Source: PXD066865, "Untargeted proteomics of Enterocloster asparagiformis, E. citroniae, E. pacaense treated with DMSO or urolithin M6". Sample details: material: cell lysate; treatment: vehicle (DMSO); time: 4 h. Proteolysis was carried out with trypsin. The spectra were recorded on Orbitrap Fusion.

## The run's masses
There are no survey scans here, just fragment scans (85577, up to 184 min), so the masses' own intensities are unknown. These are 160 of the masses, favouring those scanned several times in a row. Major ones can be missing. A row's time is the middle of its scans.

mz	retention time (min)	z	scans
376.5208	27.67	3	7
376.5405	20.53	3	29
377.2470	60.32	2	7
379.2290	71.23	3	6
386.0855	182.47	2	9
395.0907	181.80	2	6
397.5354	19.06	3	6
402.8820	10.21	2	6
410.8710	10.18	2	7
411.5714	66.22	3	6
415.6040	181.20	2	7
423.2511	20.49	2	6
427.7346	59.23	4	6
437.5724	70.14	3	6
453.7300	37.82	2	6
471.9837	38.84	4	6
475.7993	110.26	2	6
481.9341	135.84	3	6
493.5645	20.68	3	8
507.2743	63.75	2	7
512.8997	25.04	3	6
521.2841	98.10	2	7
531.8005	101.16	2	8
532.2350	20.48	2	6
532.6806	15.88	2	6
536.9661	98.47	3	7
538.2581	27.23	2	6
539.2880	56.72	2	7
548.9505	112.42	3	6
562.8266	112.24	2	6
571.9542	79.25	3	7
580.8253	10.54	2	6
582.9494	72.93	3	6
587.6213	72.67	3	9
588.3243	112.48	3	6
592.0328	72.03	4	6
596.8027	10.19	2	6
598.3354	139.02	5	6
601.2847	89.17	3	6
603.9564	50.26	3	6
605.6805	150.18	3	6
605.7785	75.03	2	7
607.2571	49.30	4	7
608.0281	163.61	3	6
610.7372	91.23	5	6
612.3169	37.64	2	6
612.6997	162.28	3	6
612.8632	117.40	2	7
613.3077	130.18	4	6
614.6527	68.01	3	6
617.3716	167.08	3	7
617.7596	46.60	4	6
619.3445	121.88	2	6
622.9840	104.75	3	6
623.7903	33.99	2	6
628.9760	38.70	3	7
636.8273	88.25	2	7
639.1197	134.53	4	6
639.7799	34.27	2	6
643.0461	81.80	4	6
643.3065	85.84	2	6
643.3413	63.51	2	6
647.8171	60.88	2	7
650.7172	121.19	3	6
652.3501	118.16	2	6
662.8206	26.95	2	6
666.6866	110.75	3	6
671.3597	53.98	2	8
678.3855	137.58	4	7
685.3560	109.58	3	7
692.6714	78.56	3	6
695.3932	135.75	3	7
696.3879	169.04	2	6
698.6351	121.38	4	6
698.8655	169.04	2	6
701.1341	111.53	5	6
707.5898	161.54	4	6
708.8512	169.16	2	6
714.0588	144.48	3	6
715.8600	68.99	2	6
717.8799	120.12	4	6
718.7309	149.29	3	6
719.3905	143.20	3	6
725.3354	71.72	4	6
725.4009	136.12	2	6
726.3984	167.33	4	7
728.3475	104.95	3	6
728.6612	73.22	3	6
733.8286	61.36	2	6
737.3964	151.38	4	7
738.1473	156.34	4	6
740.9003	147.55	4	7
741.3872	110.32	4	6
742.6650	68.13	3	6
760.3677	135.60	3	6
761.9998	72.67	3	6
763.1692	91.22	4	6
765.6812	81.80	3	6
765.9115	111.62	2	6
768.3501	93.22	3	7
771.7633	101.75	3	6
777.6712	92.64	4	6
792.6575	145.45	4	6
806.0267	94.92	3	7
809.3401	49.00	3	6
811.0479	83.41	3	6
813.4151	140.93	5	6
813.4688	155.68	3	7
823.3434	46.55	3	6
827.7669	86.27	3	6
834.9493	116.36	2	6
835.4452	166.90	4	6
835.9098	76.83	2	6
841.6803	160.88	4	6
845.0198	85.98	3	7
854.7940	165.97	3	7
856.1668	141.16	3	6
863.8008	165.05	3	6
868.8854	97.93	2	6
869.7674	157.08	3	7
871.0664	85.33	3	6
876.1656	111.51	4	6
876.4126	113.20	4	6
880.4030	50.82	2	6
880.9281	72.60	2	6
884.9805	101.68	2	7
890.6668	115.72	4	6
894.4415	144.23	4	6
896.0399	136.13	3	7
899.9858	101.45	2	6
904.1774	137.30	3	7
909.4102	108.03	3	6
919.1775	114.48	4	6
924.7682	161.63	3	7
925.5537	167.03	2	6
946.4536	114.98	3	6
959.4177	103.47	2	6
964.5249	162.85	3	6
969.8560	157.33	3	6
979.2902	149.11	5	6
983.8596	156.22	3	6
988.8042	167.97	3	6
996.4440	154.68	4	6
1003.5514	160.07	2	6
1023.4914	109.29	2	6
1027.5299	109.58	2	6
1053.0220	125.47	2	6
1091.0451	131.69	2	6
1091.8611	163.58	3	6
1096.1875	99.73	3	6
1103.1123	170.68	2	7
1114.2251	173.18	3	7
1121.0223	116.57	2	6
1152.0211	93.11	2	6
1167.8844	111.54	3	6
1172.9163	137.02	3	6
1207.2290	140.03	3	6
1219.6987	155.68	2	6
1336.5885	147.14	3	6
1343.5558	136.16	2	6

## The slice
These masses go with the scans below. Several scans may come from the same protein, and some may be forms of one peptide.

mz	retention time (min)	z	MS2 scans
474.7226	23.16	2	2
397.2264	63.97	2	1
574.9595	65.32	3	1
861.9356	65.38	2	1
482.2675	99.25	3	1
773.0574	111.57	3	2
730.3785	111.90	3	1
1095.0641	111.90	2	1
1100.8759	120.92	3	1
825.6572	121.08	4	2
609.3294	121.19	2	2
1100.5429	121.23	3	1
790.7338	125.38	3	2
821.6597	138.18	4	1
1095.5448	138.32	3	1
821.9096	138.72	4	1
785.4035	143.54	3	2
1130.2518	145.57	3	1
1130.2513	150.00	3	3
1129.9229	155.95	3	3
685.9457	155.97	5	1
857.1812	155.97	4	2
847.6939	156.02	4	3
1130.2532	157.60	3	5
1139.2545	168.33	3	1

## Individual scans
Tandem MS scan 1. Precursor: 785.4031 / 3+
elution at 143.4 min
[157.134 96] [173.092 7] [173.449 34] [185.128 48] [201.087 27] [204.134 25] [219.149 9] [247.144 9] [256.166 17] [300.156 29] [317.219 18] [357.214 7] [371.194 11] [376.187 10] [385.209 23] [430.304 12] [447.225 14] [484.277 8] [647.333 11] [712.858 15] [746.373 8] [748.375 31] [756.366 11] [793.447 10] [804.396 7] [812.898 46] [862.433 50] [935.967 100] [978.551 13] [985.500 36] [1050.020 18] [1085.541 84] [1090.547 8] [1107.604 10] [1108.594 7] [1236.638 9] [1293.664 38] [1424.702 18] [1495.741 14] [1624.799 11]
Sequences that fit:
#1 AIAEVFVEAMGEEGKYAELLGK (very strong, 99%)
Source protein: D-ribose ABC transporter substrate-binding protein (WMQ36_02005, A0ABV1D021, Enterocloster hominis)
Peak identities:
ion	m/z
a2	157.134
int AE-CO	173.092
b2	185.128
int AE	201.087
y2	204.134
int VF-CO	219.149
int VF	247.144
b3	256.166
int AEV	300.156
y3	317.219
a4	357.214
int EVF	376.187
b4	385.209
y4	430.304
int AEVF	447.225
b5	484.277
y12(2+)	647.333
y13(2+)	712.858
y14(2+)	748.375
y7	793.447
y15(2+)	812.898
y16(2+)	862.433
y17(2+)	935.967
y18(2+)	985.500
y19(2+)	1050.020
y20(2+)	1085.541
y10	1107.604
y11	1236.638
y12	1293.664
y13	1424.702
y14	1495.741
y15	1624.799

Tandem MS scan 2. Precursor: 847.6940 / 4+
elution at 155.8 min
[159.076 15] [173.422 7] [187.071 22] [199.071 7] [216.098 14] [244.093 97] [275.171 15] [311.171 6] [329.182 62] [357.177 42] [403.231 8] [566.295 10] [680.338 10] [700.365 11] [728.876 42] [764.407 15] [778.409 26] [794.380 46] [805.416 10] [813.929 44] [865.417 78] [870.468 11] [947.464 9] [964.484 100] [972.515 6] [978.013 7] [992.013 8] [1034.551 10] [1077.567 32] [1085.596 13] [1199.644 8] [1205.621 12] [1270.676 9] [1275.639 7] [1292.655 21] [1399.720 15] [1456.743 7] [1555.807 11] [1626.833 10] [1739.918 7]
Sequences that fit:
#1 DAGIPTFLIDREINAEGVAISQIVANNYQGAK (very strong, 99%)
Source protein: D-ribose ABC transporter substrate-binding protein (WMQ36_02005, A0ABV1D021, Enterocloster hominis)
Peak identities:
ion	m/z
a2	159.076
b2	187.071
a3	216.098
b3	244.093
y3	275.171
a4	329.182
b4	357.177
y4	403.231
y5	566.295
y6	680.338
b14(2+)	778.409
y7	794.380
b15-NH3(2+)	805.416
b15(2+)	813.929
y8	865.417
y9-NH3	947.464
y9	964.484
b19(2+)	992.013
y10	1077.567
b11	1199.644
y11	1205.621
y12-NH3	1275.639
y12	1292.655
b14	1555.807
b15	1626.833

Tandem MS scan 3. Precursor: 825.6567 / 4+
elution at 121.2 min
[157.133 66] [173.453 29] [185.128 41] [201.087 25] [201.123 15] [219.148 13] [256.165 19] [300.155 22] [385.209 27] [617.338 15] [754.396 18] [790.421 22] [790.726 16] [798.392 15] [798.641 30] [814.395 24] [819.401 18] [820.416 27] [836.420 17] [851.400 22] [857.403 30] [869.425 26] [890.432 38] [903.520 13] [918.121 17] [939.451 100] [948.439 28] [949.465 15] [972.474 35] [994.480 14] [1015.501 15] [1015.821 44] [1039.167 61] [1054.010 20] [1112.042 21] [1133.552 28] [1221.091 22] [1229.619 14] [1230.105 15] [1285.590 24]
Relative to scan 1, the neutral mass is about 945.41 Da heavier. Shared peaks include that scan's b2, b3 and b4. Shifted by that mass, divided by the ion's charge: that scan's y14(2+) to 1221.091 (y23(2+) here), y15(2+) to 1285.590 (y24(2+) here).
Sequences that fit:
#1 AIAEVFVEAM(ox)GEEGKYAELLGKESDTNAGVR (strong, 90%)
Source protein: D-ribose ABC transporter substrate-binding protein (WMQ36_02005, A0ABV1D021, Enterocloster hominis)
Peak identities:
ion	m/z
a2	157.133
b2	185.128
int AE	201.087
b3	256.165
int AEV	300.155
b4	385.209
y6	617.338
y22(3+)	790.726
y23(3+)	814.395
y8	819.401
y24(3+)	857.403
y25(3+)	890.432
y26(3+)	939.451
y9	948.439
y27(3+)	972.474
y28(3+)	1015.501
y29(3+)	1039.167
y21(2+)	1112.042
y11	1133.552
y23(2+)	1221.091
y12-NH3	1229.619
y24(2+)	1285.590

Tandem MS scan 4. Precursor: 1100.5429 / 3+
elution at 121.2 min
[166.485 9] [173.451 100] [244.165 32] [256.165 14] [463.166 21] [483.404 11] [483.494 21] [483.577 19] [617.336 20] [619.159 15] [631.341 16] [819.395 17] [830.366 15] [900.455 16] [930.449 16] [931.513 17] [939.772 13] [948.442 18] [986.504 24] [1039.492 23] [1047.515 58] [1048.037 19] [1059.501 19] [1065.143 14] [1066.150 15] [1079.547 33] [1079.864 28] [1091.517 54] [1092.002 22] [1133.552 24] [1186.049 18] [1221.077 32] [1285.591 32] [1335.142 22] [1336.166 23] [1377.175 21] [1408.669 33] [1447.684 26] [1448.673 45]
The same neutral mass as scan 3, in a different charge state and at about the same time. The peaks in common include scan 3's b3, y6, y8, y9, y11, y23(2+) and y24(2+).
Sequences that fit:
#1 AIAEVFVEAM(ox)GEEGKYAELLGKESDTNAGVR (strong, 90%)
Source protein: D-ribose ABC transporter substrate-binding protein (WMQ36_02005, A0ABV1D021, Enterocloster hominis)
Peak identities:
ion	m/z
b3	256.165
y6	617.336
b6	631.341
y8	819.395
y9	948.442
b10-H2O	1059.501
y11	1133.552
y23(2+)	1221.077
y24(2+)	1285.591
y25(2+)	1335.142
y26(2+)	1408.669

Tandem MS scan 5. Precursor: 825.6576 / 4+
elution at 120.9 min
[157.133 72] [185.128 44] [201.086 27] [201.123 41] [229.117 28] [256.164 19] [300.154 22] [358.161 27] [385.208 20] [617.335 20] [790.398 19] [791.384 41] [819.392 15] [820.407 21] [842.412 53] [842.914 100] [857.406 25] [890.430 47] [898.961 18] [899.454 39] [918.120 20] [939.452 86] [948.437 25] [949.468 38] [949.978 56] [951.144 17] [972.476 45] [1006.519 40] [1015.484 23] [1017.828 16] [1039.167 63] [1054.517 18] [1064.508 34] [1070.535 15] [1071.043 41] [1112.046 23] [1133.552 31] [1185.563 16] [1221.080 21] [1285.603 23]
Same precursor as scan 3 and at about the same time. The peaks in common include scan 3's y23(2+), y24(2+), y24(3+), y25(3+), y26(3+), y27(3+), y28(3+) and y29(3+).
Sequences that fit:
#1 AIAEVFVEAM(ox)GEEGKYAELLGKESDTNAGVR (strong, 90%)
Source protein: D-ribose ABC transporter substrate-binding protein (WMQ36_02005, A0ABV1D021, Enterocloster hominis)
Peak identities:
ion	m/z
a2	157.133
b2	185.128
int AE	201.086
int EV-CO	201.123
int EV	229.117
b3	256.164
int AEV	300.154
b4	385.208
y6	617.335
y8	819.392
y24(3+)	857.406
y25(3+)	890.430
y26(3+)	939.452
y9	948.437
y27(3+)	972.476
y28(3+)	1015.484
y29(3+)	1039.167
y21(2+)	1112.046
y11	1133.552
y22(2+)	1185.563
y23(2+)	1221.080
y24(2+)	1285.603

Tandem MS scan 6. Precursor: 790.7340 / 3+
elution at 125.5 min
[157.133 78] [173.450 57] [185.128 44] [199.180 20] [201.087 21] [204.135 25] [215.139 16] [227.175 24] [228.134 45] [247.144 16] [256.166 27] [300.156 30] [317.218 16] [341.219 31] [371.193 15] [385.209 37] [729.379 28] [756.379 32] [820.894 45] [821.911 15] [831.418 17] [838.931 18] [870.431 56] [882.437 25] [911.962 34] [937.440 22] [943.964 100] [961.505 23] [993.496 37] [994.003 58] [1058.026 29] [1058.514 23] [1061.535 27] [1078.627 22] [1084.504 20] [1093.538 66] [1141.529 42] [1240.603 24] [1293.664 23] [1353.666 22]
Compared with scan 1, the neutral mass is about 15.99 Da heavier. Recurring here: scan 1's b2, b3, b4, y2, y3 and y12. Moved by the same mass, divided by the ion's charge: scan 1's y14(2+) to 756.379, y15(2+) to 820.894, y16(2+) to 870.431, y17(2+) to 943.964, y18(2+) to 993.496.
Sequences that fit:
#1 AIAEVFVEAM(ox)GEEGKYAELLGK (strong, 90%)
Source protein: D-ribose ABC transporter substrate-binding protein (WMQ36_02005, A0ABV1D021, Enterocloster hominis)
Peak identities:
ion	m/z
a2	157.133
b2	185.128
int LL-CO	199.180
int AE	201.087
y2	204.135
int LL	227.175
int VF	247.144
b3	256.166
int AEV	300.156
y3	317.218
b4	385.209
y14(2+)	756.379
y15(2+)	820.894
y16(2+)	870.431
y17-CH4SO(2+)	911.962
y17(2+)	943.964
y18-CH4SO(2+)	961.505
y18(2+)	993.496
y18(2+)+i	994.003
y19(2+)	1058.026
y20-CH4SO(2+)	1061.535
y20(2+)	1093.538
y12	1293.664

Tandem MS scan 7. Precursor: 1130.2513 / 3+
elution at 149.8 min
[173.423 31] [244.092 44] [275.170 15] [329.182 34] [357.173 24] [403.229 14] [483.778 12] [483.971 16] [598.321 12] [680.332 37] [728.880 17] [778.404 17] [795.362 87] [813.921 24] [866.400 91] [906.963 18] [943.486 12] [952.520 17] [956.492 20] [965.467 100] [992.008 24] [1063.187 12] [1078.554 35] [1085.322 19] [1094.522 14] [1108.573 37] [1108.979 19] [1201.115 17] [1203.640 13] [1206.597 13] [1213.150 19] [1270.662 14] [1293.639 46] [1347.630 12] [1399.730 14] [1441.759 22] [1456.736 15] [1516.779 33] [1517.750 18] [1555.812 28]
Relative to scan 2, the neutral mass is about 0.99 Da heavier. Shared peaks include that scan's b4, b14, b14(2+), b15(2+), b19(2+), y3, y4 and y6. Shifted by that mass: scan 2's y7 to 795.362, y8 to 866.400, y9 to 965.467, y10 to 1078.554, y11 to 1206.597.
Sequences that fit:
#1 DAGIPTFLIDREINAEGVAISQIVAN(deam)NYQGAK (strong, 95%)
Source protein: D-ribose ABC transporter substrate-binding protein (WMQ36_02005, A0ABV1D021, Enterocloster hominis)
Peak identities:
ion	m/z
b3	244.092
y3	275.170
a4	329.182
b4	357.173
y4	403.229
y6	680.332
b14(2+)	778.404
y7	795.362
b15(2+)	813.921
y8	866.400
b17(2+)	906.963
b18(2+)	956.492
y9	965.467
b19(2+)	992.008
y10	1078.554
b23-H2O(2+)	1203.640
y11	1206.597
y12	1293.639
b13	1441.759
y28(2+)	1516.779
b14	1555.812

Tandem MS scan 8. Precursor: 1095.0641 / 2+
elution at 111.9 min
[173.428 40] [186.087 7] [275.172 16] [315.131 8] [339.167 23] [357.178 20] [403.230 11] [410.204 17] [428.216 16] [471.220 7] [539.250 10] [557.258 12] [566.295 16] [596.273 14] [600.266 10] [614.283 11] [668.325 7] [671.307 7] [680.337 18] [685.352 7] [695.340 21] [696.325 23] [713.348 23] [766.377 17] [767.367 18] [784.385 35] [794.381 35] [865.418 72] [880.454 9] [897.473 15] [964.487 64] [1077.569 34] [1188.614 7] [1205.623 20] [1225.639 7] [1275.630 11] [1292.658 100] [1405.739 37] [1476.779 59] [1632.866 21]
Relative to scan 2, the neutral mass is about 1198.63 Da lighter. Shared peaks include scan 2's y5, y6, y7, y8, y9, y10, y11 and y12. Moved by the same mass: that scan's b14 to 357.178 (b3 here).
Sequences that fit:
#1 EINAEGVAISQIVANNYQGAK (very strong, 99%)
Source protein: D-ribose ABC transporter substrate-binding protein (WMQ36_02005, A0ABV1D021, Enterocloster hominis)
Peak identities:
ion	m/z
int NA	186.087
y3	275.172
int NAE	315.131
b3-H2O	339.167
b3	357.178
y4	403.230
b4-H2O	410.204
b4	428.216
b5-H2O	539.250
b5	557.258
y5	566.295
b6-H2O	596.273
b6	614.283
y6	680.337
a7	685.352
b7-H2O	695.340
b7-NH3	696.325
b7	713.348
b8-H2O	766.377
b8	784.385
y7	794.381
y8	865.418
b9	897.473
y9	964.487
y10	1077.569
y11-NH3	1188.614
y11	1205.623
b12	1225.639
y12-NH3	1275.630
y12	1292.658
y13	1405.739
y14	1476.779
y16	1632.866

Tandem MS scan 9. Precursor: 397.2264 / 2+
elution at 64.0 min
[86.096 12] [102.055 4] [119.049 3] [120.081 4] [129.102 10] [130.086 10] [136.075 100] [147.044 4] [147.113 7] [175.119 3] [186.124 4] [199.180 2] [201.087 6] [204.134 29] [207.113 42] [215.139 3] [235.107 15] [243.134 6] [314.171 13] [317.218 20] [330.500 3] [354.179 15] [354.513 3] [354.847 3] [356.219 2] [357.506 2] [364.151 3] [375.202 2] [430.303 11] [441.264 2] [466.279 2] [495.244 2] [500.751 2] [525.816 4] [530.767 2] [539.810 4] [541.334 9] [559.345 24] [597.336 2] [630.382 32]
Against scan 1, the neutral mass is about 1560.75 Da lighter. Recurring here: that scan's y2, y3 and y4.
Sequences that fit:
#1 YAELLGK (very strong, 99%)
Source protein: D-ribose ABC transporter substrate-binding protein (WMQ36_02005, A0ABV1D021, Enterocloster hominis)
Peak identities:
ion	m/z
imm L/I	86.096
imm E	102.055
y1-H2O	129.102
y1-NH3	130.086
imm Y	136.075
y1	147.113
y2-H2O	186.124
int AE	201.087
y2	204.134
a2	207.113
int EL-CO	215.139
b2	235.107
int EL	243.134
int AEL	314.171
y3	317.218
int ELL	356.219
b3	364.151
y4	430.303
y5-H2O	541.334
y5	559.345
y6	630.382

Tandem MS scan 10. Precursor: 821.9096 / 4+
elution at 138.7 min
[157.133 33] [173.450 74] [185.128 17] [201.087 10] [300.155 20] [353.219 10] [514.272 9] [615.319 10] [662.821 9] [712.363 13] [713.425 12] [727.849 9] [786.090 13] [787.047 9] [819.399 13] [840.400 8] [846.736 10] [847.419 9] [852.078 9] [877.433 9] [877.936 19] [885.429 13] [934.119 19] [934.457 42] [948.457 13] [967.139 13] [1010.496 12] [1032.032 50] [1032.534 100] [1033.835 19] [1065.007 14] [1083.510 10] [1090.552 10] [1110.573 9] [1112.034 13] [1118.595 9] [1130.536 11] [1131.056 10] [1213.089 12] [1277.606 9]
Sequences that fit:
#1 AIAEVFVEAMGEEGKYAELLGKESDTNAGVR with an M+1 precursor (moderate, 80%)
Source protein: D-ribose ABC transporter substrate-binding protein (WMQ36_02005, A0ABV1D021, Enterocloster hominis), if the peptide is right
Peak identities:
ion	m/z
a2	157.133
b2	185.128
int AEV	300.155
y12-NH3(2+)	615.319
y8	819.399
y24(3+)	852.078
y26(3+)	934.119
y26(3+)+i	934.457
y27(3+)	967.139
b19-H2O(2+)	1010.496
y29(3+)	1033.835
y21(2+)	1112.034
y23(2+)	1213.089
y24(2+)	1277.606

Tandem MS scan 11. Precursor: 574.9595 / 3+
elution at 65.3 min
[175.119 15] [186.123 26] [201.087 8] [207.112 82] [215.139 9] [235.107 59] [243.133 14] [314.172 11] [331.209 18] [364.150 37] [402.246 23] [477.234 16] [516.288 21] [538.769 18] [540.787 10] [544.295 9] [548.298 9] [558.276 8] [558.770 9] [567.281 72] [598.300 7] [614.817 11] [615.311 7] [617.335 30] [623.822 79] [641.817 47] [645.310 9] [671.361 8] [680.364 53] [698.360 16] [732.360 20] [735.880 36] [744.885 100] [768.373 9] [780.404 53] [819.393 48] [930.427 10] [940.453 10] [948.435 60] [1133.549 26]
Relative to scan 9, this peptide measures about 929.42 Da heavier. Shared peaks include scan 9's b2 and b3. Moved by the same mass: that scan's y2 to 1133.549 (y11 here).
Sequences that fit:
#1 YAELLGKESDTNAGVR (very strong, 99%)
Source protein: D-ribose ABC transporter substrate-binding protein (WMQ36_02005, A0ABV1D021, Enterocloster hominis)
Peak identities:
ion	m/z
y1	175.119
int GK	186.123
int AE	201.087
a2	207.112
int EL-CO	215.139
b2	235.107
int EL	243.133
int AEL	314.172
y3	331.209
b3	364.150
y4	402.246
b4	477.234
y5	516.288
y10(2+)	538.769
y11-H2O(2+)	558.276
y11-NH3(2+)	558.770
y11(2+)	567.281
y12-H2O(2+)	614.817
y12-NH3(2+)	615.311
y6	617.335
y12(2+)	623.822
y13-H2O(2+)	671.361
y13(2+)	680.364
y7	732.360
y14-H2O(2+)	735.880
y14(2+)	744.885
y15(2+)	780.404
y8	819.393
y9-H2O	930.427
y9	948.435
y11	1133.549

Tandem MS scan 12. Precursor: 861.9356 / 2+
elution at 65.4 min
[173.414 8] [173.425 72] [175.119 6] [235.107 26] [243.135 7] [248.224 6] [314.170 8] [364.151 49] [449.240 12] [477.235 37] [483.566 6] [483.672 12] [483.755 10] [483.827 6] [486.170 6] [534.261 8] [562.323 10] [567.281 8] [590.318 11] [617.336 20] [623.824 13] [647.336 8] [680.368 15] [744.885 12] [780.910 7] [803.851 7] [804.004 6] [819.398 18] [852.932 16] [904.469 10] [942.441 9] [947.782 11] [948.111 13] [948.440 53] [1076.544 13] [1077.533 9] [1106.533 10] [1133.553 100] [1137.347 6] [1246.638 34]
The same neutral mass as scan 11, in a different charge state and at about the same time. Shared peaks include scan 11's y6, y8, y9, y11, y11(2+), y12(2+), y13(2+) and y14(2+).
Sequences that fit:
#1 YAELLGKESDTNAGVR (very strong, 99%)
Source protein: D-ribose ABC transporter substrate-binding protein (WMQ36_02005, A0ABV1D021, Enterocloster hominis)
Peak identities:
ion	m/z
y1	175.119
b2	235.107
int EL	243.135
int AEL	314.170
b3	364.151
a4	449.240
b4	477.235
a5	562.323
y11(2+)	567.281
b5	590.318
y6	617.336
y12(2+)	623.824
b6	647.336
y13(2+)	680.368
y14(2+)	744.885
y8	819.398
p-H2O(2+)	852.932
b8	904.469
y9	948.440
y10	1076.544
b10	1106.533
y11	1133.553
y12	1246.638

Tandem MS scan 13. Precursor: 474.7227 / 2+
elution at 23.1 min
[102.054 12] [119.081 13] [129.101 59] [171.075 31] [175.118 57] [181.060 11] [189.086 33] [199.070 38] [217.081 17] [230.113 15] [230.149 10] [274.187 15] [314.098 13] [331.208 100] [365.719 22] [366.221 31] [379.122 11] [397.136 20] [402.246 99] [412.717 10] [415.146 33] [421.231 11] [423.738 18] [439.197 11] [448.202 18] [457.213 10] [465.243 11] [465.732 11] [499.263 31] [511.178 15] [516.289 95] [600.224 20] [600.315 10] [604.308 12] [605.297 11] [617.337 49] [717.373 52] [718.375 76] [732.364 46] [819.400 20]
Relative to scan 12, the neutral mass is about 774.43 Da lighter. Recurring here: that scan's y1, y6 and y8.
Sequences that fit:
#1 ESDTNAGVR (very strong, 99%)
Source protein: D-ribose ABC transporter substrate-binding protein (WMQ36_02005, A0ABV1D021, Enterocloster hominis)
Peak identities:
ion	m/z
a1	102.054
y1	175.118
a2	189.086
b2-H2O	199.070
b2	217.081
y2	274.187
b3-H2O	314.098
y3	331.208
y4	402.246
b4-H2O	415.146
y5-NH3	499.263
y5	516.289
b6-H2O	600.224
y6-NH3	600.315
y6	617.337
y7	732.364
y8	819.400

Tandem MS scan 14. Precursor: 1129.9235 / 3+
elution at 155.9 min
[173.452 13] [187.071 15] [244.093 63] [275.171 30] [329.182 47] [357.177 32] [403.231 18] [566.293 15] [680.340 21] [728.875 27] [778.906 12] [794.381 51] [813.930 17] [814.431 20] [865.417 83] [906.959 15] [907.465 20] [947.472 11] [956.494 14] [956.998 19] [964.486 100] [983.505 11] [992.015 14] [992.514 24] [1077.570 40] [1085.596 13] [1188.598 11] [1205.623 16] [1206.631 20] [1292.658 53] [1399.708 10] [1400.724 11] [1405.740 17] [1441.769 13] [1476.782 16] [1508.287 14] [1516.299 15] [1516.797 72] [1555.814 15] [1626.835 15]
Same neutral mass as scan 2, in a different charge state and at about the same time. The peaks in common include scan 2's y5, y6, y7, y8, y9, y10, y11 and y12.
Sequences that fit:
#1 DAGIPTFLIDREINAEGVAISQIVANNYQGAK (very strong, 99%)
Source protein: D-ribose ABC transporter substrate-binding protein (WMQ36_02005, A0ABV1D021, Enterocloster hominis)
Peak identities:
ion	m/z
b2	187.071
b3	244.093
y3	275.171
a4	329.182
b4	357.177
y4	403.231
y5	566.293
y6	680.340
y7	794.381
b15(2+)	813.930
b15(2+)+i	814.431
y8	865.417
b17(2+)	906.959
b17(2+)+i	907.465
b18(2+)	956.494
b18(2+)+i	956.998
y9	964.486
b19-NH3(2+)	983.505
b19(2+)	992.015
b19(2+)+i	992.514
y10	1077.570
y11-NH3	1188.598
y11	1205.623
y11+i	1206.631
y12	1292.658
y13	1405.740
b13	1441.769
y14	1476.782
y28(2+)	1516.299
b14	1555.814
b15	1626.835

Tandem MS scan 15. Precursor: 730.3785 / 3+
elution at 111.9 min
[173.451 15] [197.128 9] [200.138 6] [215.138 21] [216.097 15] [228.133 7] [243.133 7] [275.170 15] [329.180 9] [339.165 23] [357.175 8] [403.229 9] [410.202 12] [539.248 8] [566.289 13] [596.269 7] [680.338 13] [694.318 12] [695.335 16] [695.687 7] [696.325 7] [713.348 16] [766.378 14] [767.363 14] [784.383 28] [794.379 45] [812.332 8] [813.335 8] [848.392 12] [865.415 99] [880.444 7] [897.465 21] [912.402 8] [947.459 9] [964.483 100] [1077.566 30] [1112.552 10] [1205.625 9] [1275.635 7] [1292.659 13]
The same neutral mass as scan 8, in a different charge state and at about the same time. Shared peaks include that scan's y5, y6, y7, y8, y9, y10, y11 and y12.
Sequences that fit:
#1 EINAEGVAISQIVANNYQGAK (very strong, 99%)
Source protein: D-ribose ABC transporter substrate-binding protein (WMQ36_02005, A0ABV1D021, Enterocloster hominis)
Peak identities:
ion	m/z
y2-H2O	200.138
a2	215.138
int SQ	216.097
int IN	228.133
b2	243.133
y3	275.170
a3	329.180
b3-H2O	339.165
b3	357.175
y4	403.229
b4-H2O	410.202
b5-H2O	539.248
y5	566.289
b6-H2O	596.269
y6	680.338
b7-H2O	695.335
b7-NH3	696.325
b7	713.348
b8-H2O	766.378
b8-NH3	767.363
b8	784.383
y7	794.379
y8-NH3	848.392
y8	865.415
b9-NH3	880.444
b9	897.465
y9-NH3	947.459
y9	964.483
y10	1077.566
b11	1112.552
y11	1205.625
y12-NH3	1275.635
y12	1292.659

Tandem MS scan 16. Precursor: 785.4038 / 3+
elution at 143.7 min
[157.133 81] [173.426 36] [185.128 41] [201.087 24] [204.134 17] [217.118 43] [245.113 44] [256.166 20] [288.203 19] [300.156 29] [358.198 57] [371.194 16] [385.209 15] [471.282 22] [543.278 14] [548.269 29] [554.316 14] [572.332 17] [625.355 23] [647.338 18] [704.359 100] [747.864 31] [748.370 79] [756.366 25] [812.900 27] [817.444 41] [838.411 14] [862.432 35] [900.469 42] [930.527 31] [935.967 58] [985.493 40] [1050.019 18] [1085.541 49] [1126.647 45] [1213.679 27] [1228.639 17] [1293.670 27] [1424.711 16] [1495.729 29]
Same precursor as scan 1 and at about the same time. Recurring here: scan 1's y13, y14(2+), y15(2+), y16(2+), y17(2+), y18(2+), y19(2+) and y20(2+).
Sequences that fit:
#1 AIAEVFVEAMGEEGKYAELLGK (very strong, 99%)
Source protein: D-ribose ABC transporter substrate-binding protein (WMQ36_02005, A0ABV1D021, Enterocloster hominis)
Peak identities:
ion	m/z
a2	157.133
b2	185.128
int AE	201.087
y2	204.134
b3	256.166
int AEV	300.156
b4	385.209
y12(2+)	647.338
y14(2+)	748.370
y15(2+)	812.900
y16(2+)	862.432
y17(2+)	935.967
y18(2+)	985.493
y19(2+)	1050.019
y20(2+)	1085.541
y12	1293.670
y13	1424.711

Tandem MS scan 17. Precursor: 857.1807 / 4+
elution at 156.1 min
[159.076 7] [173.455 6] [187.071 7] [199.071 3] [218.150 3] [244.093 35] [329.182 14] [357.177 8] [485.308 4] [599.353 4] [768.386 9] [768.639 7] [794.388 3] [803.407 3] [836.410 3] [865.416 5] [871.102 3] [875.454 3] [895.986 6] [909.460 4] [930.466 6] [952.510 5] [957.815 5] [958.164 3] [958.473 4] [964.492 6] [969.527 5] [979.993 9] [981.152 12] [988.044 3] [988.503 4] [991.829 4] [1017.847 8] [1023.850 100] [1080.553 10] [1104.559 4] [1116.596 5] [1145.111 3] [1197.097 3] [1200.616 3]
Sequences that fit:
#1 DAGIPTFLIDREINAEGVAISQIVANNYQGAK plus a calcium ion in place of two protons (+37.947 Da), site not determined (weak, 40%)
Source protein: D-ribose ABC transporter substrate-binding protein (WMQ36_02005, A0ABV1D021, Enterocloster hominis), if the peptide is right
Peak identities:
ion	m/z
a2	159.076
b2	187.071
y2	218.150
b3	244.093
a4	329.182
b4	357.177
y8	865.416
y24(3+)	871.102
y26(3+)	957.815
y9	964.492
y28(3+)	1023.850
y30(3+)	1080.553

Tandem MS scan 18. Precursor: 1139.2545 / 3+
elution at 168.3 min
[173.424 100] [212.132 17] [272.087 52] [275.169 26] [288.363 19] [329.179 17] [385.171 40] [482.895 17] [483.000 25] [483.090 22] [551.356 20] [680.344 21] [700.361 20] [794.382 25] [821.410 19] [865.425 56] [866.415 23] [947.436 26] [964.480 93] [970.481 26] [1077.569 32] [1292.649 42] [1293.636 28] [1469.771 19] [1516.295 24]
Sequences that fit:
#1 (fo)-DAGIPTFLIDREINAEGVAISQIVANNYQGAK (very weak, 30%)
Source protein: D-ribose ABC transporter substrate-binding protein (WMQ36_02005, A0ABV1D021, Enterocloster hominis), if the peptide is right
Peak identities:
ion	m/z
b3	272.087
y3	275.169
int ISQ	329.179
b4	385.171
y6	680.344
y7	794.382
y8	865.425
y9	964.480
b18(2+)	970.481
y10	1077.569
y12	1292.649
b13	1469.771
y28(2+)	1516.295

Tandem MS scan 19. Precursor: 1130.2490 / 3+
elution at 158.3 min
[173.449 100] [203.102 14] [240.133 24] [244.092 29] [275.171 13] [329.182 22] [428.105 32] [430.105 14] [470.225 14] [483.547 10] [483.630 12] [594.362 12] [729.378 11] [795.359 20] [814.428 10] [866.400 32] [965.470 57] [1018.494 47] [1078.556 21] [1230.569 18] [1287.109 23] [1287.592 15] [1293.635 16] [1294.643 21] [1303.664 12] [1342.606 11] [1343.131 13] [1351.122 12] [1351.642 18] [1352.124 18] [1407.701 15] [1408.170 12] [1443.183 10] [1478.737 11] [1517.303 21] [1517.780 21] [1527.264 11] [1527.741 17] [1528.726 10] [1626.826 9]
Sequences that fit:
#1 DAGIPTFLIDREINAEGVAISQIVANN(deam)YQGAK (weak, 40%)
#2 DAGIPTFLIDREINAEGVAISQIVAN(deam)NYQGAK (weak, 40%)
#3 DAGIPTFLIDREINAEGVAISQIVANNYQ(deam)GAK (very weak, 5%)
Same sequence; the site is what is uncertain.
Source protein: D-ribose ABC transporter substrate-binding protein (WMQ36_02005, A0ABV1D021, Enterocloster hominis)
Peak identities, taking the likeliest candidate:
ion	m/z
b3	244.092
y3	275.171
int ISQ	329.182
y7	795.359
y8	866.400
y9	965.470
y10	1078.556
y12	1293.635
y12+i	1294.643
b15	1626.826

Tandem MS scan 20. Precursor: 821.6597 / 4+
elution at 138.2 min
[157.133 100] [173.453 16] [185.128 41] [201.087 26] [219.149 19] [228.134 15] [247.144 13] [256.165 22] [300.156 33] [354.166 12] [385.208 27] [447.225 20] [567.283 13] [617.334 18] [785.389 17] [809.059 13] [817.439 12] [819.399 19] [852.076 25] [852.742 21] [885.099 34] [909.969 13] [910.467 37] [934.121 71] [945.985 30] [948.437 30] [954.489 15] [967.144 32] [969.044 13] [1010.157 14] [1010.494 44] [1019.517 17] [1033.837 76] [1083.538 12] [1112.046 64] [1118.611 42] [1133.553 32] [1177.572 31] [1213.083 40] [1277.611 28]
Relative to scan 3, the neutral mass is about 15.99 Da lighter. The peaks in common include that scan's b2, b3, b4, y6, y8, y9, y11 and y21(2+). Moved by the same mass, divided by the ion's charge: scan 3's y22(3+) to 785.389, y23(2+) to 1213.083, y23(3+) to 809.059, y24(2+) to 1277.611, y24(3+) to 852.076.
Sequences that fit:
#1 AIAEVFVEAMGEEGKYAELLGKESDTNAGVR (very strong, 99%)
Source protein: D-ribose ABC transporter substrate-binding protein (WMQ36_02005, A0ABV1D021, Enterocloster hominis)
Peak identities:
ion	m/z
a2	157.133
b2	185.128
int AE	201.087
int VF-CO	219.149
int AGV	228.134
int VF	247.144
b3	256.165
int AEV	300.156
b4	385.208
int AEVF	447.225
y11(2+)	567.283
y6	617.334
y22(3+)	785.389
y23(3+)	809.059
y8	819.399
y24(3+)	852.076
y25(3+)	885.099
y26(3+)	934.121
y18-NH3(2+)	945.985
y9	948.437
y18(2+)	954.489
y27(3+)	967.144
y28(3+)	1010.157
b19-H2O(2+)	1010.494
y29(3+)	1033.837
y20(2+)	1083.538
y21(2+)	1112.046
y11	1133.553
y22(2+)	1177.572
y23(2+)	1213.083
y24(2+)	1277.611

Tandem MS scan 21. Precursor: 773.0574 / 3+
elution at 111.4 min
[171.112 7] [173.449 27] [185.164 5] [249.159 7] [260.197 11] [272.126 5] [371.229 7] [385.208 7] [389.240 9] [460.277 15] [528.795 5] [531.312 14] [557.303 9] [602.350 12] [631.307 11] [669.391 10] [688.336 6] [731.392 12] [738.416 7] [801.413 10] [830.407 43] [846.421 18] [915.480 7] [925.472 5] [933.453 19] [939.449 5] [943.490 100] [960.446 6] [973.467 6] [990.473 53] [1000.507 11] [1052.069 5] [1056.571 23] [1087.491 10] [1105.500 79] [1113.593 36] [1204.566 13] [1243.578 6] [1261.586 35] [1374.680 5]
Sequences that fit:
#1 AAGLKDIC[+58.0055]IIGVDGSDEAAAEIK (strong, 90%)
Source protein: D-ribose ABC transporter substrate-binding protein (WMQ36_02005, A0ABV1D021, Enterocloster hominis)
Peak identities:
ion	m/z
int GL	171.112
y2	260.197
int GVD	272.126
y3-H2O	371.229
int IGVD	385.208
y3	389.240
y4	460.277
b10(2+)	528.795
y5	531.312
b11(2+)	557.303
y6	602.350
y13(2+)	631.307
b7	669.391
y7	731.392
b8	830.407
y8	846.421
b9-H2O	925.472
y9	933.453
b9	943.490
y10	990.473
b10	1056.571
y11-H2O	1087.491
y11	1105.500
b11	1113.593
y12	1204.566
y13-H2O	1243.578
y13	1261.586
y14	1374.680

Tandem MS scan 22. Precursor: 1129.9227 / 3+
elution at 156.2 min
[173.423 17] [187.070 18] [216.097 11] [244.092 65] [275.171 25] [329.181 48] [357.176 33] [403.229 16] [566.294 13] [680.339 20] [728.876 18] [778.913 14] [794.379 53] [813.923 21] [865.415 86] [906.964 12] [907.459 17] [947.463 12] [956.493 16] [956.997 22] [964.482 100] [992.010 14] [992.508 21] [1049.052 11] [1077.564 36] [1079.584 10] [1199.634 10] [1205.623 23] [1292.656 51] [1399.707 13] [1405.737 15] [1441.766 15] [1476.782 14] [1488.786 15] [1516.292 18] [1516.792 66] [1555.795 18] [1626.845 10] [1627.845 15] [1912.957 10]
The same neutral mass as scan 2, at another charge and at about the same time. Recurring here: scan 2's y5, y6, y7, y8, y9, y10, y11 and y12.
Sequences that fit:
#1 DAGIPTFLIDREINAEGVAISQIVANNYQGAK (very strong, 99%)
Source protein: D-ribose ABC transporter substrate-binding protein (WMQ36_02005, A0ABV1D021, Enterocloster hominis)
Peak identities:
ion	m/z
b2	187.070
a3	216.097
b3	244.092
y3	275.171
a4	329.181
b4	357.176
y4	403.229
y5	566.294
y6	680.339
y7	794.379
b15(2+)	813.923
y8	865.415
b17(2+)	906.964
b17(2+)+i	907.459
y9-NH3	947.463
b18(2+)	956.493
b18(2+)+i	956.997
y9	964.482
b19(2+)	992.010
b19(2+)+i	992.508
y10	1077.564
b11	1199.634
y11	1205.623
y12	1292.656
y13	1405.737
b13	1441.766
y14	1476.782
y28(2+)	1516.292
b14	1555.795
b15	1626.845
y31-H2O(2+)	1627.845

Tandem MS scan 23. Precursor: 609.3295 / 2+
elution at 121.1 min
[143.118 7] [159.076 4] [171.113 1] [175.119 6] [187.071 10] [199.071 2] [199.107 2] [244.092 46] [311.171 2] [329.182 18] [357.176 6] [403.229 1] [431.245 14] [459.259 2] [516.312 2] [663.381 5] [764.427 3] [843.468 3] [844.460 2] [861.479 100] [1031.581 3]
Compared with scan 22, the neutral mass is about 2170.10 Da lighter. Shared peaks include that scan's b2, b3 and b4. Moved by the same mass, divided by the ion's charge: scan 22's y28(2+) to 431.245 (y7(2+) here).
Sequences that fit:
#1 DAGIPTFLIDR (very strong, 99%)
Source protein: D-ribose ABC transporter substrate-binding protein (WMQ36_02005, A0ABV1D021, Enterocloster hominis)
Peak identities:
ion	m/z
int GI-CO	143.118
a2	159.076
int GI	171.113
y1	175.119
b2	187.071
int PT	199.107
b3	244.092
a4	329.182
b4	357.176
y3	403.229
y7(2+)	431.245
int IPTF	459.259
y4	516.312
y5	663.381
y6	764.427
y7-H2O	843.468
y7-NH3	844.460
y7	861.479
y9	1031.581

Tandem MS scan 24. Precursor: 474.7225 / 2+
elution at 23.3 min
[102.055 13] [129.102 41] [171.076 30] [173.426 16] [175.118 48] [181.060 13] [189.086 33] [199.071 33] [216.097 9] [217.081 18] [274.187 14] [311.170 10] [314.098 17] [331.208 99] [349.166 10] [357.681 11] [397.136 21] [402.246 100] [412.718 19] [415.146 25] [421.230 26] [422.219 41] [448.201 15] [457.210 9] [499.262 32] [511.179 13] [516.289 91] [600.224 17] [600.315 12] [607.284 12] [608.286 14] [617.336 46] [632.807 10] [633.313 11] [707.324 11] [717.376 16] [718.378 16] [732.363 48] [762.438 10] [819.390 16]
The same precursor as scan 13 and at about the same time. The peaks in common include scan 13's y1, y2, y3, y4, y5, y6, y7 and y8.
Sequences that fit:
#1 ESDTNAGVR (very strong, 99%)
Source protein: D-ribose ABC transporter substrate-binding protein (WMQ36_02005, A0ABV1D021, Enterocloster hominis)
Peak identities:
ion	m/z
a1	102.055
y1	175.118
a2	189.086
b2-H2O	199.071
int TN	216.097
b2	217.081
y2	274.187
b3-H2O	314.098
y3	331.208
y7-H2O(2+)	357.681
y4	402.246
b4-H2O	415.146
y5-NH3	499.262
y5	516.289
b6-H2O	600.224
y6-NH3	600.315
y6	617.336
y7	732.363
y8	819.390

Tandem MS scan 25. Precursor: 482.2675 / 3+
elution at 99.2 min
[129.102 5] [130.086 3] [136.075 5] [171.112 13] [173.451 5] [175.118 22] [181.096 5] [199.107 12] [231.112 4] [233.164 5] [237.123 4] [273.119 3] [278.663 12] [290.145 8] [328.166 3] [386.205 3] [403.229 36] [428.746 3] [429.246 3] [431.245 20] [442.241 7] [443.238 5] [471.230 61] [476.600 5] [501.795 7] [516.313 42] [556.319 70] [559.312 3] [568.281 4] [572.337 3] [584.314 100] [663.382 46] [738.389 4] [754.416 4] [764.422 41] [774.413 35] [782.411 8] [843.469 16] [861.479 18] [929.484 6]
Relative to scan 23, this peptide measures about 227.14 Da heavier. The peaks in common include scan 23's y1, y3, y4, y5, y6, y7 and y7(2+). Moved by the same mass: that scan's b3 to 471.230 (b5 here), b4 to 584.314 (b6 here).
Sequences that fit:
#1 ARDAGIPTFLIDR (very strong, 99%)
Source protein: D-ribose ABC transporter substrate-binding protein (WMQ36_02005, A0ABV1D021, Enterocloster hominis)
Peak identities:
ion	m/z
int GI	171.112
y1	175.118
int PT-H2O	181.096
int PT	199.107
y2-NH3	273.119
y2	290.145
y3-NH3	386.205
y3	403.229
y7(2+)	431.245
a5	443.238
b5	471.230
y4	516.313
a6	556.319
b6	584.314
y5	663.382
a8	754.416
y6	764.422
b8	782.411
y7-H2O	843.469
y7	861.479
b9	929.484

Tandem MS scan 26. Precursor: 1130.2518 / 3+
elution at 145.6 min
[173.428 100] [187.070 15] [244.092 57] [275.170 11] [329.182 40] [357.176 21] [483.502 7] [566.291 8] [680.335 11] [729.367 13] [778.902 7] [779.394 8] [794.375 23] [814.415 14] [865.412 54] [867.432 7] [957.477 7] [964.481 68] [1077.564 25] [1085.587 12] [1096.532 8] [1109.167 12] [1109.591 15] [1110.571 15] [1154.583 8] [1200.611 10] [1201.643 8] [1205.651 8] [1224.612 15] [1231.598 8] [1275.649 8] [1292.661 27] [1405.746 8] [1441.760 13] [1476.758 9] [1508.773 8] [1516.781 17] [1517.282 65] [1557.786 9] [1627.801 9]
The same precursor as scan 7, but 4 min earlier. A modification may sit on another residue here, which would move the fragments between the two sites. Shared peaks include that scan's b3, b4, b13, y3, y6 and y28(2+).
Sequences that fit:
#1 DAGIPTFLIDREIN(deam)AEGVAISQIVANNYQGAK (strong, 95%)
Source protein: D-ribose ABC transporter substrate-binding protein (WMQ36_02005, A0ABV1D021, Enterocloster hominis)
Peak identities:
ion	m/z
b2	187.070
b3	244.092
y3	275.170
a4	329.182
b4	357.176
y5	566.291
y6	680.335
b14(2+)	778.902
y7	794.375
b15(2+)	814.415
y8	865.412
y9	964.481
y10	1077.564
y12	1292.661
y13	1405.746
b13	1441.760
y14	1476.758
y28(2+)	1516.781
b29(2+)	1557.786

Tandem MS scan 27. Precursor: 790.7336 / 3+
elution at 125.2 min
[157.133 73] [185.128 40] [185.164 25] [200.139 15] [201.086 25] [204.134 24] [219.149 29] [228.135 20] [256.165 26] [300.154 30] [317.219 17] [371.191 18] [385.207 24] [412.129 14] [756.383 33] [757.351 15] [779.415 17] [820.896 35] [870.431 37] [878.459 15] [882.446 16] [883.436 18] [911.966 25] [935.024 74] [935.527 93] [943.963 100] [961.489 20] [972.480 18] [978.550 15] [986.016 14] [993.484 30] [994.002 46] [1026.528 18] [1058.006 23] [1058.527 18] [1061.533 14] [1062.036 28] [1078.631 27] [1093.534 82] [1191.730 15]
The same precursor as scan 6 and at about the same time. The peaks in common include scan 6's y3, y14(2+), y15(2+), y16(2+), y17(2+), y18(2+), y19(2+) and y20(2+).
Sequences that fit:
#1 AIAEVFVEAM(ox)GEEGKYAELLGK (strong, 90%)
Source protein: D-ribose ABC transporter substrate-binding protein (WMQ36_02005, A0ABV1D021, Enterocloster hominis)
Peak identities:
ion	m/z
a2	157.133
b2	185.128
int AE	201.086
y2	204.134
b3	256.165
int AEV	300.154
y3	317.219
b4	385.207
y14(2+)	756.383
y15(2+)	820.896
y16(2+)	870.431
y17-CH4SO(2+)	911.966
y17(2+)	943.963
y9	978.550
y18(2+)	993.484
y19(2+)	1058.006
y20-CH4SO(2+)	1061.533
y20-CH4SO(2+)+i	1062.036
y20(2+)	1093.534

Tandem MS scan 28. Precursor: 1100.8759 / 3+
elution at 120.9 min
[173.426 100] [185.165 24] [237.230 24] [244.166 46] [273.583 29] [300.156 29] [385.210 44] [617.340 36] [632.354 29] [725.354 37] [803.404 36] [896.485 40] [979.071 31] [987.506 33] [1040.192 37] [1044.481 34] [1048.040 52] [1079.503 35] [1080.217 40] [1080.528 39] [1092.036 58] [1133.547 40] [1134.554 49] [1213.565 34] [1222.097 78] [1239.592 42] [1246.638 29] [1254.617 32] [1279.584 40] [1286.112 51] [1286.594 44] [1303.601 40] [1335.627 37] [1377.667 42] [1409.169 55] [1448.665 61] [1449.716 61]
Sequences that fit:
#1 AIAEVFVEAM(ox)GEEGKYAELLGKESDTNAGVR with an M+1 precursor (weak, 60%)
Source protein: D-ribose ABC transporter substrate-binding protein (WMQ36_02005, A0ABV1D021, Enterocloster hominis), if the peptide is right
Peak identities:
ion	m/z
b4	385.210
y6	617.340
y11	1133.547
b11	1134.554
y12	1246.638
b27(2+)	1449.716

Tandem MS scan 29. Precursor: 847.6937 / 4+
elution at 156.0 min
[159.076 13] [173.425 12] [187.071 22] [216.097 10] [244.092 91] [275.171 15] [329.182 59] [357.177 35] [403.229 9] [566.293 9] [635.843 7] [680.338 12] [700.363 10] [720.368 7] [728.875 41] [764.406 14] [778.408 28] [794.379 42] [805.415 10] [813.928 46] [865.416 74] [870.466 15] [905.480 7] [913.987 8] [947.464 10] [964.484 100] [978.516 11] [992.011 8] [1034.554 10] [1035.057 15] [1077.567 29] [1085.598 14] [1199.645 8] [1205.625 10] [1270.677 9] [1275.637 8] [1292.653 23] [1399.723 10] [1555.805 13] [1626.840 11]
The same neutral mass as scan 22, in a different charge state and at about the same time. Shared peaks include scan 22's y5, y6, y7, y8, y9, y10, y11 and y12.
Sequences that fit:
#1 DAGIPTFLIDREINAEGVAISQIVANNYQGAK (very strong, 99%)
Source protein: D-ribose ABC transporter substrate-binding protein (WMQ36_02005, A0ABV1D021, Enterocloster hominis)
Peak identities:
ion	m/z
a2	159.076
b2	187.071
a3	216.097
b3	244.092
y3	275.171
a4	329.182
b4	357.177
y4	403.229
y5	566.293
y6	680.338
b14(2+)	778.408
y7	794.379
b15-NH3(2+)	805.415
b15(2+)	813.928
y8	865.416
y9-NH3	947.464
y9	964.484
b19(2+)	992.011
y10	1077.567
b11	1199.645
y11	1205.625
y12-NH3	1275.637
y12	1292.653
b14	1555.805
b15	1626.840

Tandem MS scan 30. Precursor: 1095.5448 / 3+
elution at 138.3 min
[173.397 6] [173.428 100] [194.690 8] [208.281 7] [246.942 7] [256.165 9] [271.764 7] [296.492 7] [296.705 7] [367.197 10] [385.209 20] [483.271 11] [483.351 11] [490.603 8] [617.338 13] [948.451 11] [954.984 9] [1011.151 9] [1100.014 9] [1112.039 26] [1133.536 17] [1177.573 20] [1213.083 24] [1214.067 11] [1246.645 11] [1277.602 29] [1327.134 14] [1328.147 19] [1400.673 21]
Sequences that fit:
#1 AIAEVFVEAMGEEGKYAELLGKESDTNAGVR with an M+1 precursor (strong, 90%)
Source protein: D-ribose ABC transporter substrate-binding protein (WMQ36_02005, A0ABV1D021, Enterocloster hominis)
Peak identities:
ion	m/z
b3	256.165
b4-H2O	367.197
b4	385.209
y6	617.338
y9	948.451
y21(2+)	1112.039
y11	1133.536
y22(2+)	1177.573
y23(2+)	1213.083
y12	1246.645
y24(2+)	1277.602
y25(2+)	1327.134
y26(2+)	1400.673

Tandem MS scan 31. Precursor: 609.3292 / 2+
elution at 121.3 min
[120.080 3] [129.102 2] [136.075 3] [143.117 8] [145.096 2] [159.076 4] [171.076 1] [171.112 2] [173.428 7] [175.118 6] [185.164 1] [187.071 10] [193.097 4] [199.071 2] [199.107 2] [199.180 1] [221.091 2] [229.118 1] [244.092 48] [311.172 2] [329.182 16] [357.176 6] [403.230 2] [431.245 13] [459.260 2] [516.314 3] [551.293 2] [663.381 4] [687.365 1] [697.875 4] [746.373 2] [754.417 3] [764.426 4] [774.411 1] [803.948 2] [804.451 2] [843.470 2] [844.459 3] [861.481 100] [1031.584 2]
The same precursor as scan 23 and at about the same time. Shared peaks include that scan's y1, y3, y4, y5, y6, y7, y7(2+) and y9.
Sequences that fit:
#1 DAGIPTFLIDR (very strong, 99%)
Source protein: D-ribose ABC transporter substrate-binding protein (WMQ36_02005, A0ABV1D021, Enterocloster hominis)
Peak identities:
ion	m/z
imm F	120.080
int GI-CO	143.117
a2	159.076
int GI	171.112
y1	175.118
b2	187.071
int PT	199.107
int ID	229.118
b3	244.092
a4	329.182
b4	357.176
y3	403.230
y7(2+)	431.245
int IPTF	459.260
y4	516.314
y5	663.381
int PTFLID	687.365
y6	764.426
y7-H2O	843.470
y7-NH3	844.459
y7	861.481
y9	1031.584

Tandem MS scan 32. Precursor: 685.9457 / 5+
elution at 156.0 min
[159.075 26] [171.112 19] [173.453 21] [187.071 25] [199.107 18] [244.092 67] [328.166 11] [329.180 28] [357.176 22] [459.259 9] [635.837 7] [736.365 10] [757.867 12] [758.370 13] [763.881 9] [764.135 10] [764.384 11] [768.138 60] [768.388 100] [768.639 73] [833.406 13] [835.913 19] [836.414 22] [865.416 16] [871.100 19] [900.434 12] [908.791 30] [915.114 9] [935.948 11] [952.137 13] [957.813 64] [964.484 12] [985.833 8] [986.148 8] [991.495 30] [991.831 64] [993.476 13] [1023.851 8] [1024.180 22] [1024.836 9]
Sequences that fit: none found

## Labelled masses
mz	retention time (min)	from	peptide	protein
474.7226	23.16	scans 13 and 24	ESDTNAGVR	D-ribose ABC transporter substrate-binding protein (A0ABV1D021)
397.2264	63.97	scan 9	YAELLGK	D-ribose ABC transporter substrate-binding protein (A0ABV1D021)
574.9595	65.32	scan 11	YAELLGKESDTNAGVR	D-ribose ABC transporter substrate-binding protein (A0ABV1D021)
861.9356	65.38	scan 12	YAELLGKESDTNAGVR	D-ribose ABC transporter substrate-binding protein (A0ABV1D021)
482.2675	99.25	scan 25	ARDAGIPTFLIDR	D-ribose ABC transporter substrate-binding protein (A0ABV1D021)
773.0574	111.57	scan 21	AAGLKDIC[+58.0055]IIGVDGSDEAAAEIK	D-ribose ABC transporter substrate-binding protein (A0ABV1D021)
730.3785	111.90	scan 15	EINAEGVAISQIVANNYQGAK	D-ribose ABC transporter substrate-binding protein (A0ABV1D021)
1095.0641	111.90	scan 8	EINAEGVAISQIVANNYQGAK	D-ribose ABC transporter substrate-binding protein (A0ABV1D021)
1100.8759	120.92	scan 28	AIAEVFVEAM(ox)GEEGKYAELLGKESDTNAGVR with an M+1 precursor (uncertain)	D-ribose ABC transporter substrate-binding protein (A0ABV1D021), if the peptide is right
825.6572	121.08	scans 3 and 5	AIAEVFVEAM(ox)GEEGKYAELLGKESDTNAGVR	D-ribose ABC transporter substrate-binding protein (A0ABV1D021)
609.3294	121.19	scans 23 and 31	DAGIPTFLIDR	D-ribose ABC transporter substrate-binding protein (A0ABV1D021)
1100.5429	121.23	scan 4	AIAEVFVEAM(ox)GEEGKYAELLGKESDTNAGVR	D-ribose ABC transporter substrate-binding protein (A0ABV1D021)
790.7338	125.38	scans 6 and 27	AIAEVFVEAM(ox)GEEGKYAELLGK	D-ribose ABC transporter substrate-binding protein (A0ABV1D021)
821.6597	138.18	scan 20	AIAEVFVEAMGEEGKYAELLGKESDTNAGVR	D-ribose ABC transporter substrate-binding protein (A0ABV1D021)
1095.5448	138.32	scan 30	AIAEVFVEAMGEEGKYAELLGKESDTNAGVR with an M+1 precursor	D-ribose ABC transporter substrate-binding protein (A0ABV1D021)
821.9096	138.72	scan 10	AIAEVFVEAMGEEGKYAELLGKESDTNAGVR with an M+1 precursor (uncertain)	D-ribose ABC transporter substrate-binding protein (A0ABV1D021), if the peptide is right
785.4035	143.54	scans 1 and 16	AIAEVFVEAMGEEGKYAELLGK	D-ribose ABC transporter substrate-binding protein (A0ABV1D021)
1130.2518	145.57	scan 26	DAGIPTFLIDREIN(deam)AEGVAISQIVANNYQGAK	D-ribose ABC transporter substrate-binding protein (A0ABV1D021)
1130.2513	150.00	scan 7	DAGIPTFLIDREINAEGVAISQIVAN(deam)NYQGAK	D-ribose ABC transporter substrate-binding protein (A0ABV1D021)
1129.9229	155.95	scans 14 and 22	DAGIPTFLIDREINAEGVAISQIVANNYQGAK	D-ribose ABC transporter substrate-binding protein (A0ABV1D021)
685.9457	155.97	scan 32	no label	-
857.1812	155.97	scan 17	DAGIPTFLIDREINAEGVAISQIVANNYQGAK and a calcium ion in place of two protons (+37.947 Da), position not fixed by the fragments (only a guess)	D-ribose ABC transporter substrate-binding protein (A0ABV1D021), if the peptide is right
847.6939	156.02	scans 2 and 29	DAGIPTFLIDREINAEGVAISQIVANNYQGAK	D-ribose ABC transporter substrate-binding protein (A0ABV1D021)
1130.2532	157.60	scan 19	DAGIPTFLIDREINAEGVAISQIVANN(deam)YQGAK (site uncertain)	D-ribose ABC transporter substrate-binding protein (A0ABV1D021)
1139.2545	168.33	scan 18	(fo)-DAGIPTFLIDREINAEGVAISQIVANNYQGAK (only a guess)	D-ribose ABC transporter substrate-binding protein (A0ABV1D021), if the peptide is right

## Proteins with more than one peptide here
- Scans 1, 2, 3, 4, 5, 6, 7, 8, 9, 11, 12, 13, 14, 15, 16, 19, 20, 21, 22, 23, 24, 25, 26, 27, 29, 30 and 31: 10 peptides of D-ribose ABC transporter substrate-binding protein (WMQ36_02005, A0ABV1D021, Enterocloster hominis). These scans cover residues 151-215 and 278-300 of its 360 residues. Scans 10, 17, 18 and 28 may belong here too.